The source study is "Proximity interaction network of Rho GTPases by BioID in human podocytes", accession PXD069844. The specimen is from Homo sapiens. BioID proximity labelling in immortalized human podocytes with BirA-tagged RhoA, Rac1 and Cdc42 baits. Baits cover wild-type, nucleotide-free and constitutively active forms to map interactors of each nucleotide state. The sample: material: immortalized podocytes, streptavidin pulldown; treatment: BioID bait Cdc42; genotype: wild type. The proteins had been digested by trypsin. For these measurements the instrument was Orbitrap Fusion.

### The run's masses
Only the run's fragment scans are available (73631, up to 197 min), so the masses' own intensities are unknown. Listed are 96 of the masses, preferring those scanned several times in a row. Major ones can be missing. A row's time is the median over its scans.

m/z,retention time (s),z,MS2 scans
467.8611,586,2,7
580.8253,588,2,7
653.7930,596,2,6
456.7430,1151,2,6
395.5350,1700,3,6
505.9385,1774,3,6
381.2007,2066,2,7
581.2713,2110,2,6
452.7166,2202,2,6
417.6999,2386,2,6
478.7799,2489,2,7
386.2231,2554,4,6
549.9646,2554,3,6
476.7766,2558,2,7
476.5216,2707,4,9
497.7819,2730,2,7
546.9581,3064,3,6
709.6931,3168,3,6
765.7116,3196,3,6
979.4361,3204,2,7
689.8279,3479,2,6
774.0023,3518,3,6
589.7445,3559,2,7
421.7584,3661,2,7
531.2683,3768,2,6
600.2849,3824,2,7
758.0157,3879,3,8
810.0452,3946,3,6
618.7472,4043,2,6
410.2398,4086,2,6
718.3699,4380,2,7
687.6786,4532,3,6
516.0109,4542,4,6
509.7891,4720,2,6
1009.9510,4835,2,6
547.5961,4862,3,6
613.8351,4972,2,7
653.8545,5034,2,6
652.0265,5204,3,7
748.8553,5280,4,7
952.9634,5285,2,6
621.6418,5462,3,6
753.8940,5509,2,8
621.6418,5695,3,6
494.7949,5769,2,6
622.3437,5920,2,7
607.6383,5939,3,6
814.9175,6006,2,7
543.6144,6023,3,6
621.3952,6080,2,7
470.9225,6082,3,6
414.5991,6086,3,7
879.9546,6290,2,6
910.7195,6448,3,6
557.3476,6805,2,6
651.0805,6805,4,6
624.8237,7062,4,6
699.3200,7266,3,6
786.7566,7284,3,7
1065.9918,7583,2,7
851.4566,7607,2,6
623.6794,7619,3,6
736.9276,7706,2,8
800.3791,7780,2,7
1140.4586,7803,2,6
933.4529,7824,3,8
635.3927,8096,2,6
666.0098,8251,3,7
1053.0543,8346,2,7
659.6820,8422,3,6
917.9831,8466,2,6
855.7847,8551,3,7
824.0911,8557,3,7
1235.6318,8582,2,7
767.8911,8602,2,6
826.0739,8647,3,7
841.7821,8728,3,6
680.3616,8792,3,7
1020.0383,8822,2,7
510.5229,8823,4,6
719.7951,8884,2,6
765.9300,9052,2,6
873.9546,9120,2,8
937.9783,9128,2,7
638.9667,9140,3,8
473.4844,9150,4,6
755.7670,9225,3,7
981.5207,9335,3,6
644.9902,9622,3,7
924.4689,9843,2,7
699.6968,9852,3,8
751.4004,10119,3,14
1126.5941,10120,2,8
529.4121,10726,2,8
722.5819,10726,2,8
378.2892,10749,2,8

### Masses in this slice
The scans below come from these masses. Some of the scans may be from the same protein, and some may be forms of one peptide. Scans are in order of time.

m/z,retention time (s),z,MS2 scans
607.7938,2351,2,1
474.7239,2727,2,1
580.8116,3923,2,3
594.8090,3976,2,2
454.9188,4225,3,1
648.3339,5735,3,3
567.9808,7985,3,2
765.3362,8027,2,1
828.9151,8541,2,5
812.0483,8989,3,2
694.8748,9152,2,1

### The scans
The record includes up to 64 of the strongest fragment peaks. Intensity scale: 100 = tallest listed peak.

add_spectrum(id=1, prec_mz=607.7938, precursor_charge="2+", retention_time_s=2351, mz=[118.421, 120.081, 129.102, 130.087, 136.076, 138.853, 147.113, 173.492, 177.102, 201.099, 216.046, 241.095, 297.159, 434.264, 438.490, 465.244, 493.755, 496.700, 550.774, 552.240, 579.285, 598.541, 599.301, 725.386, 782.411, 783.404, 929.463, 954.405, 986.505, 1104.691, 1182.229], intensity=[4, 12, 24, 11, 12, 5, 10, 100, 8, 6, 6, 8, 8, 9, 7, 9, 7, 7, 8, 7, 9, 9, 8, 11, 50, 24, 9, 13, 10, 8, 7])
Peptide candidates:
* GGGGGFGYQK(+58.01)TK [0.75]
Peak annotations:
y1: 147.113
y3: 434.264
y5: 725.386
y6: 782.411
y7: 929.463
y7 2+: 465.244
y8: 986.505
y8 2+: 493.755
y10 2+: 550.774
y11 2+: 579.285
y1-H2O: 129.102
y1-NH3: 130.087
imm F: 120.081
imm Y: 136.076

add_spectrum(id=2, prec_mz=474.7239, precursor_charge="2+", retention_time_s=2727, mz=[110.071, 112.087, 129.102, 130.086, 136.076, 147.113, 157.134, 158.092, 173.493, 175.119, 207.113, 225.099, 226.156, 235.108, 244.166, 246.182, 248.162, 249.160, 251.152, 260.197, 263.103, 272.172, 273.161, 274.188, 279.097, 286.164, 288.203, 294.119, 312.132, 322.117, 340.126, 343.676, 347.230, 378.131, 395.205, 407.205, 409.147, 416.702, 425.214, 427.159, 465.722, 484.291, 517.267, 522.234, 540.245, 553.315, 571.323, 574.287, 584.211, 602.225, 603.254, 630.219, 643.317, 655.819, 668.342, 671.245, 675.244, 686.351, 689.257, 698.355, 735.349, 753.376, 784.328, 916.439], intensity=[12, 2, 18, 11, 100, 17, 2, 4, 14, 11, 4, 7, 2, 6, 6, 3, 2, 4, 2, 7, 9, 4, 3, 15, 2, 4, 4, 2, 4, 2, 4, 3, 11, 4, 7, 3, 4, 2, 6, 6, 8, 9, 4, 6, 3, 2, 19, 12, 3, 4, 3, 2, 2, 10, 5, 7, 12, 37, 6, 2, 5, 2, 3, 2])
Peptide candidates:
* (+27.99)-AYDSHSLK [0.80]
Peak annotations:
y1: 147.113
y2: 260.197
y3: 347.230
y4: 484.291
y5: 571.323
y5 2+: 286.164
y6: 686.351
y6 2+: 343.676
y7 2+: 425.214
b2: 263.103
b3: 378.131
b5: 602.225
b6: 689.257
y1-H2O: 129.102
y1-NH3: 130.086
y5-H2O: 553.315
y6-H2O: 668.342
y7-NH3 2+: 416.702
b5-H2O: 584.211
b6-H2O: 671.245
b7-H2O: 784.328
a2: 235.108
parent-H2O 2+: 465.722
int. SH: 225.099
int. YD: 279.097
int. SHS-H2O: 294.119
int. SHS: 312.132
int. DSH-H2O: 322.117
int. DSH: 340.126
int. DSHS: 427.159
imm H: 110.071
imm Y: 136.076

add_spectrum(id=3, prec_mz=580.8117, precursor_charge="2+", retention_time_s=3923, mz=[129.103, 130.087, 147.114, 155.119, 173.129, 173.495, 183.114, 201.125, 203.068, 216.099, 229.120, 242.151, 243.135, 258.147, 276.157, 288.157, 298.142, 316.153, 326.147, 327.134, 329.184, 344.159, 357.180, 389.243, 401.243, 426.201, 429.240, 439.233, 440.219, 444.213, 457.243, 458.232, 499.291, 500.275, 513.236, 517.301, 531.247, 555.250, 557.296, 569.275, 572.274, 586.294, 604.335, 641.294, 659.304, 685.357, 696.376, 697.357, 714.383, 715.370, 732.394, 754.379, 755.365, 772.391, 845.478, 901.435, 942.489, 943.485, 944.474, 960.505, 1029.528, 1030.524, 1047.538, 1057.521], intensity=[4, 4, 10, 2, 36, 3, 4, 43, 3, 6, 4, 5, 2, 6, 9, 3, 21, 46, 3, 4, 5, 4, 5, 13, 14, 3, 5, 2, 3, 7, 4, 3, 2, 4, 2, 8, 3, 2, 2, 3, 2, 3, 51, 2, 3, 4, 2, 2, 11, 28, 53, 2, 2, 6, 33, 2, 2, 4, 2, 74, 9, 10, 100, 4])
Peptide candidates:
* ISDIQSQLEK [0.99]
Peak annotations:
y1: 147.114
y2: 276.157
y3: 389.243
y4: 517.301
y5: 604.335
y6: 732.394
y7: 845.478
y8: 960.505
y9: 1047.538
b2: 201.125
b3: 316.153
b4: 429.240
b5: 557.296
b7: 772.391
y1-H2O: 129.103
y1-NH3: 130.087
y2-H2O: 258.147
y4-H2O: 499.291
y4-NH3: 500.275
y6-H2O: 714.383
y6-NH3: 715.370
y8-H2O: 942.489
y8-NH3: 943.485
y9-H2O: 1029.528
b2-H2O: 183.114
b3-H2O: 298.142
b7-H2O: 754.379
b7-NH3: 755.365
a2: 173.129
a3: 288.157
a4: 401.243
int. SD: 203.068
int. QS: 216.099
int. DI: 229.120
int. IQ: 242.151
int. LE: 243.135
int. QSQ-H2O: 326.147
int. IQS: 329.184
int. QSQ: 344.159
int. DIQ: 357.180
int. SDIQ: 444.213
int. IQSQ: 457.243
y9-H2O M+1: 1030.524

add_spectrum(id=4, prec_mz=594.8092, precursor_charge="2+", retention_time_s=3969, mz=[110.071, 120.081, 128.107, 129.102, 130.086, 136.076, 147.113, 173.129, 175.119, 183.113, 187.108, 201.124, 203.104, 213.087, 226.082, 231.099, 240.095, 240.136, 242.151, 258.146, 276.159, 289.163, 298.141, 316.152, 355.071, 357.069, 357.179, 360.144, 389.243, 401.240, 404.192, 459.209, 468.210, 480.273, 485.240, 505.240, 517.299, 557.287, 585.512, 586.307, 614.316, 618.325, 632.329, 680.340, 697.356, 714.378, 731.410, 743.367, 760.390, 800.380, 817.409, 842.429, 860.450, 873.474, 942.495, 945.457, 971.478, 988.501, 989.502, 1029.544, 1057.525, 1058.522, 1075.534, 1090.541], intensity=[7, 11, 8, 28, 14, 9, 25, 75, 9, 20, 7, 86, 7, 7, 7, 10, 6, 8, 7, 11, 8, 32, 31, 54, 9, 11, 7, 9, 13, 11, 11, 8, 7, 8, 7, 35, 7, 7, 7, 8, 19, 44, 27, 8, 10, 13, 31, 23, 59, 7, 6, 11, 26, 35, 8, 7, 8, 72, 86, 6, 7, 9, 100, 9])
Against scan 3, the neutral mass is about 28.00 Da heavier. The peaks in common include that scan's b2, b3, y1, y2, y3 and y4. Moved by the same mass: scan 3's b7 to 800.380, y5 to 632.329, y6 to 760.390, y7 to 873.474, y8 to 988.501.
Peptide candidates:
* ISDIQS(+27.99)QLEK [0.90]
Peak annotations:
y1: 147.113
y2: 276.159
y3: 389.243
y4: 517.299
y5: 632.329
y6: 760.390
y7: 873.474
y8: 988.501
y9: 1075.534
b2: 201.124
b3: 316.152
b7: 800.380
y1-H2O: 129.102
y1-NH3: 130.086
y2-H2O: 258.146
y5-H2O: 614.316
y6-NH3: 743.367
y8-NH3: 971.478
y9-H2O: 1057.525
b2-H2O: 183.113
b3-H2O: 298.141
a2: 173.129
parent-NH3 2+: 586.307
int. IQ: 242.151
int. DIQ: 357.179
int. IQS(+27.99)Q: 485.240
y8 M+1: 989.502
y9-H2O M+1: 1058.522

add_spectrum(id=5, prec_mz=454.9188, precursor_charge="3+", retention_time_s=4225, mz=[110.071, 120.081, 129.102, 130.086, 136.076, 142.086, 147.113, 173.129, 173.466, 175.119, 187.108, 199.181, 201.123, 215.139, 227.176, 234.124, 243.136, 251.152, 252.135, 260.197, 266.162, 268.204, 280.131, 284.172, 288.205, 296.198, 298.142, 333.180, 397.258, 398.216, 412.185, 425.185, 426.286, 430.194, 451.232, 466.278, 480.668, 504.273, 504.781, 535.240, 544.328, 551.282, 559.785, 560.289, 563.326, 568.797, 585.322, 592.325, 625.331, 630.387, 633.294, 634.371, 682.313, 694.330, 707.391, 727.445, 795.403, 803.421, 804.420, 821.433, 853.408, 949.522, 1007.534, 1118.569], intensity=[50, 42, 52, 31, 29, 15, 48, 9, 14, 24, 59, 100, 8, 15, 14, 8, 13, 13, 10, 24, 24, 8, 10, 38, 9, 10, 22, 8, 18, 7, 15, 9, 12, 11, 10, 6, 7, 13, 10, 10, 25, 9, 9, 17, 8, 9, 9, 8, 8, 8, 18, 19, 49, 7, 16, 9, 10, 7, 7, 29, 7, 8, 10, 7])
Peptide candidates:
* LIEK(+58.01)NYFLHK [0.75]
Peak annotations:
y1: 147.113
y2: 284.172
y3: 397.258
y4: 544.328
y5: 707.391
y6: 821.433
y7: 1007.534
y7 2+: 504.273
y8 2+: 568.797
y9 2+: 625.331
b2: 227.176
y1-H2O: 129.102
y1-NH3: 130.086
y2-H2O: 266.162
y6-NH3: 804.420
y8-H2O: 1118.569
y8-H2O 2+: 559.785
a2: 199.181
int. IE-CO: 215.139
int. IE: 243.136
int. LH: 251.152
int. EK(+58.01)N-H2O: 412.185
int. NYF: 425.185
int. EK(+58.01)N: 430.194
imm H: 110.071
imm F: 120.081
imm Y: 136.076

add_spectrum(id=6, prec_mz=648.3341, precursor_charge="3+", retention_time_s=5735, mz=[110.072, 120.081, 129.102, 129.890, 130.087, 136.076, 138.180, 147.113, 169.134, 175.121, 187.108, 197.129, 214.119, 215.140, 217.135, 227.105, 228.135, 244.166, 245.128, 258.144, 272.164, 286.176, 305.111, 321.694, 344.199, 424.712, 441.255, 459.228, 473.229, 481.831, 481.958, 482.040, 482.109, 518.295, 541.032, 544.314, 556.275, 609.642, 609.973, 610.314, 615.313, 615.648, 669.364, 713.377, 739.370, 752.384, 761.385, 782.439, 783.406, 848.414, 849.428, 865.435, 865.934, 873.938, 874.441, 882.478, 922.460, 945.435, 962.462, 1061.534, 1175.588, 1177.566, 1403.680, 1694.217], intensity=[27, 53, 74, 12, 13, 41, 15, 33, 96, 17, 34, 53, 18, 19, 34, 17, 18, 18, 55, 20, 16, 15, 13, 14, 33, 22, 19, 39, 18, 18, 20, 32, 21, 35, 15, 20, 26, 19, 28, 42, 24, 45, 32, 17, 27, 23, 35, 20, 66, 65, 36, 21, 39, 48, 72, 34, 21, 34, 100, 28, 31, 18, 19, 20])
Peptide candidates:
* VPPFVDLNVNSNEGK(+58.01)QK [0.75]
Peak annotations:
y1: 147.113
y4: 518.295
y6: 761.385
y7: 848.414
y7 2+: 424.712
y8: 962.462
y9: 1061.534
y10: 1175.588
y12: 1403.680
y15 2+: 873.938
y16 2+: 922.460
y16 3+: 615.313
b2: 197.129
b4: 441.255
b8: 882.478
y1-H2O: 129.102
y1-NH3: 130.087
y2-NH3: 258.144
y8-NH3: 945.435
y8-NH3 2+: 473.229
b8-NH3: 865.435
a2: 169.134
int. PFV: 344.199
int. PFVD: 459.228
int. PPFVDL: 669.364
imm F: 120.081
y16 3+ M+1: 615.648
y15 2+ M+1: 874.441

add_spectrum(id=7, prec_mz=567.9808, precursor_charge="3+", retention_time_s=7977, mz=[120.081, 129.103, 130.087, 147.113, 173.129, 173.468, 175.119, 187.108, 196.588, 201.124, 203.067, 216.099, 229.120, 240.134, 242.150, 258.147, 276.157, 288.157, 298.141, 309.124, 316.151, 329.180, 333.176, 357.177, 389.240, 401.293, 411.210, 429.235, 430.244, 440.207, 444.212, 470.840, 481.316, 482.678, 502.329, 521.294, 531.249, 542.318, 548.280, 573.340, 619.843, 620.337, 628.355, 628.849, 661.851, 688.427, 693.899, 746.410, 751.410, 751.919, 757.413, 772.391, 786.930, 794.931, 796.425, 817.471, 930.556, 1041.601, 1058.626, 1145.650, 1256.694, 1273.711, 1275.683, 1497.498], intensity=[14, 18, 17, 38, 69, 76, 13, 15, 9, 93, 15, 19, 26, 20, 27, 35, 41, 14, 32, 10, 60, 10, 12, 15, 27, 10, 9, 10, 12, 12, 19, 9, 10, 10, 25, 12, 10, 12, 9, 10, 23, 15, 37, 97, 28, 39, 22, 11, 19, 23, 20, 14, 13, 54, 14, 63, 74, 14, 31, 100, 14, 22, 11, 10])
Against scan 3, this peptide measures about 541.31 Da heavier. The peaks in common include scan 3's b2, b3, b4, b7, y1, y2 and y3. Moved by the same mass: that scan's y4 to 1058.626 (y8 here), y5 to 1145.650 (y9 here), y6 to 1273.711 (y10 here).
Peptide candidates:
* ISDIQSQLEK(+58.01)LIEK [0.75]
Peak annotations:
y1: 147.113
y2: 276.157
y3: 389.240
y4: 502.329
y5: 688.427
y6: 817.471
y7: 930.556
y8: 1058.626
y9: 1145.650
y10: 1273.711
y11 2+: 693.899
y12 2+: 751.410
y13 2+: 794.931
b2: 201.124
b3: 316.151
b4: 429.235
b7: 772.391
y1-H2O: 129.103
y1-NH3: 130.087
y2-H2O: 258.147
y8-NH3: 1041.601
y8-NH3 2+: 521.294
y10-NH3: 1256.694
y10-H2O 2+: 628.355
y10-NH3 2+: 628.849
b3-H2O: 298.141
a2: 173.129
a3: 288.157
int. SD: 203.067
int. QS: 216.099
int. DI: 229.120
int. IQ: 242.150
int. DIQ: 357.177
int. SDIQ: 444.212
int. LEK(+58.01)L: 542.318

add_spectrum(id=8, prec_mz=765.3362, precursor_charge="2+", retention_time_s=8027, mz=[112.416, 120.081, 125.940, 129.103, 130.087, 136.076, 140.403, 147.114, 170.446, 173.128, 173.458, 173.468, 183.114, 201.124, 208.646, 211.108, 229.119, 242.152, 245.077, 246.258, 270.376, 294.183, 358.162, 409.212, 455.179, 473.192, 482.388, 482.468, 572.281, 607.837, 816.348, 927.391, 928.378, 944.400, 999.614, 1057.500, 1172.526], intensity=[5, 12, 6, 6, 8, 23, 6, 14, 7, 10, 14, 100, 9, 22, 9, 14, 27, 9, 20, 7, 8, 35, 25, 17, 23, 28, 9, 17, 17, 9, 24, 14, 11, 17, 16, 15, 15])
Peptide candidates:
* (+27.99)-SLEDLQDEYDFK [0.80]
* S(+27.99)LEDLQDEYDFK [0.05]
Positional isomers that this scan does not fully resolve.
Peak annotations, taking the likeliest candidate:
y1: 147.114
y2: 294.183
y3: 409.212
y4: 572.281
y6: 816.348
y7: 944.400
y8: 1057.500
y9: 1172.526
b2: 229.119
b3: 358.162
b4: 473.192
y1-H2O: 129.103
y1-NH3: 130.087
y7-NH3: 927.391
b2-H2O: 211.108
b4-H2O: 455.179
a2: 201.124
int. LQ: 242.152
int. ED: 245.077
imm F: 120.081
imm Y: 136.076

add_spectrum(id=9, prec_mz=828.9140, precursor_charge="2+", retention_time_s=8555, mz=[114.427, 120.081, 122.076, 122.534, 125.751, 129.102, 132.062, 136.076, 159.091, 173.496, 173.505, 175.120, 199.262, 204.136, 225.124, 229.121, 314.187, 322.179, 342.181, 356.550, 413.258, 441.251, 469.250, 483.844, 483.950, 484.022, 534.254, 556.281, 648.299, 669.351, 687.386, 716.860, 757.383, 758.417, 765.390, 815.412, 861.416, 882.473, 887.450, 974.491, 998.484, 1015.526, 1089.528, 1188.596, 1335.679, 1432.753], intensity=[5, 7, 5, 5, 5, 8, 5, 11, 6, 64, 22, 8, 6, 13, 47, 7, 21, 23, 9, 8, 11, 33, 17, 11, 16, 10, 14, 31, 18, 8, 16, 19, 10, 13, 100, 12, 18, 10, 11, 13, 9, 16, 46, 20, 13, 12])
Peptide candidates:
* (+27.99)-VPPFVDLNVNSNEGK [0.85]
Peak annotations:
y2: 204.136
y5: 534.254
y6: 648.299
y8: 861.416
y9: 974.491
y10: 1089.528
y11: 1188.596
y12: 1335.679
y13 2+: 716.860
y14 2+: 765.390
b2: 225.124
b3: 322.179
b4: 469.250
y1-H2O: 129.102
a4: 441.251
int. DL: 229.121
int. PPF: 342.181
int. PPFVD: 556.281
imm F: 120.081

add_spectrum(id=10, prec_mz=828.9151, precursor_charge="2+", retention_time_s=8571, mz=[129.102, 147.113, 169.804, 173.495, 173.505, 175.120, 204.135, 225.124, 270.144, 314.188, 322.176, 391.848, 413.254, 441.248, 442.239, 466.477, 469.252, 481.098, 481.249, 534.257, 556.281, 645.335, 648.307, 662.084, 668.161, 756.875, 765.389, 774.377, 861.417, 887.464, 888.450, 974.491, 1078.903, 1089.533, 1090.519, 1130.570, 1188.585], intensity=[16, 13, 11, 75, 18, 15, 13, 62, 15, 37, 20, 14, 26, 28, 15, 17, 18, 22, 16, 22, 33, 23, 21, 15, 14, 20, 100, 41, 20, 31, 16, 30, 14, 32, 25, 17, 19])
Same precursor as scan 9 and at about the same time. Recurring here: scan 9's y2, y5, y6, y8, y9, y10, y11 and y14 2+.
Peptide candidates:
* (+27.99)-VPPFVDLNVNSNEGK [0.90]
Peak annotations:
y1: 147.113
y2: 204.135
y5: 534.257
y6: 648.307
y8: 861.417
y9: 974.491
y10: 1089.533
y11: 1188.585
y14 2+: 765.389
b2: 225.124
b3: 322.176
b4: 469.252
y1-H2O: 129.102
y14-NH3 2+: 756.875
int. LNVN: 441.248
int. PPFVD: 556.281

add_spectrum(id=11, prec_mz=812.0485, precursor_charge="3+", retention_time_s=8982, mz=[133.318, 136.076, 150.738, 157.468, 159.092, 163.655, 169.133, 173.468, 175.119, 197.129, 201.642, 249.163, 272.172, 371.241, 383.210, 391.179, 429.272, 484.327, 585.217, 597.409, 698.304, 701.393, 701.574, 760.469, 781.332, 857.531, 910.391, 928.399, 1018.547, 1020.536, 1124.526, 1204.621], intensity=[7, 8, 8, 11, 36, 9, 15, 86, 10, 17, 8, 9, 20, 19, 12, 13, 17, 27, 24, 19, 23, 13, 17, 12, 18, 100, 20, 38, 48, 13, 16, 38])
Peptide candidates: unknown

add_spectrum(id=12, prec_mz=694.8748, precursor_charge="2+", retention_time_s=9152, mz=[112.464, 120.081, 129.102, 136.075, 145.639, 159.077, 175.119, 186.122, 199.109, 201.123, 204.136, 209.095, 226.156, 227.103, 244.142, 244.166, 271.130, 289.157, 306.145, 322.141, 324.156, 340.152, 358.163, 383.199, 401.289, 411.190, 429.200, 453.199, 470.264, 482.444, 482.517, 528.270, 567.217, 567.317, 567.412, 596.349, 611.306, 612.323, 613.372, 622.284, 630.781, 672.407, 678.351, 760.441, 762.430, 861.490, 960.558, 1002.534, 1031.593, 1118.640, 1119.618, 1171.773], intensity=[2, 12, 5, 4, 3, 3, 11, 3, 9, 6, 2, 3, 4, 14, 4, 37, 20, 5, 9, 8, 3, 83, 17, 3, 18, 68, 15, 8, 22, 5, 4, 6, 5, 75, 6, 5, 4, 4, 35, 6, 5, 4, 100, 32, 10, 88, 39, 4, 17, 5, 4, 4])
Peptide candidates:
* (+27.99)-ELSAVTFPDIIR [0.85]
Peak annotations:
y1: 175.119
y3: 401.289
y5: 613.372
y6: 760.441
y7: 861.490
y8: 960.558
y9: 1031.593
y10: 1118.640
b2: 271.130
b3: 358.163
b4: 429.200
b5: 528.270
y5-NH3: 596.349
b3-H2O: 340.152
b4-H2O: 411.190
b6-H2O: 611.306
int. SA: 159.077
int. LS: 201.123
imm F: 120.081

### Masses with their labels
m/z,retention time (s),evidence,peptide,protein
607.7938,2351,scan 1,GGGGGFGYQK(+58.01)TK (uncertain),"DDX18, if the peptide is right"
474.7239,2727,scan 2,(+27.99)-AYDSHSLK (uncertain),"DDX18, if the peptide is right"
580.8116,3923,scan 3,ISDIQSQLEK,DDX18
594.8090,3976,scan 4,ISDIQS(+27.99)QLEK,DDX18
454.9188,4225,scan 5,LIEK(+58.01)NYFLHK (uncertain),"DDX18, if the peptide is right"
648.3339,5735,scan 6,VPPFVDLNVNSNEGK(+58.01)QK (uncertain),"DDX18, if the peptide is right"
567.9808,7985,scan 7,ISDIQSQLEK(+58.01)LIEK (uncertain),"DDX18, if the peptide is right"
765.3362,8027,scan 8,(+27.99)-SLEDLQDEYDFK (site uncertain),STAT1
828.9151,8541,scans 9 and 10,(+27.99)-VPPFVDLNVNSNEGK,DDX18
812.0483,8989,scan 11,not assigned,-
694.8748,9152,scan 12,(+27.99)-ELSAVTFPDIIR,STAT1

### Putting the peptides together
- Scans 3, 4, 9 and 10: 2 peptides of ATP-dependent RNA helicase DDX18 (DDX18, Q9NVP1). These scans cover residues 558-567 and 617-631 of its 670 residues. Scans 1, 2, 5, 6 and 7 may belong here too.
- Scans 8 and 12: 2 peptides of Signal transducer and activator of transcription 1-alpha/beta (STAT1, P42224). These scans cover residues 162-173 and 638-649 of its 750 residues.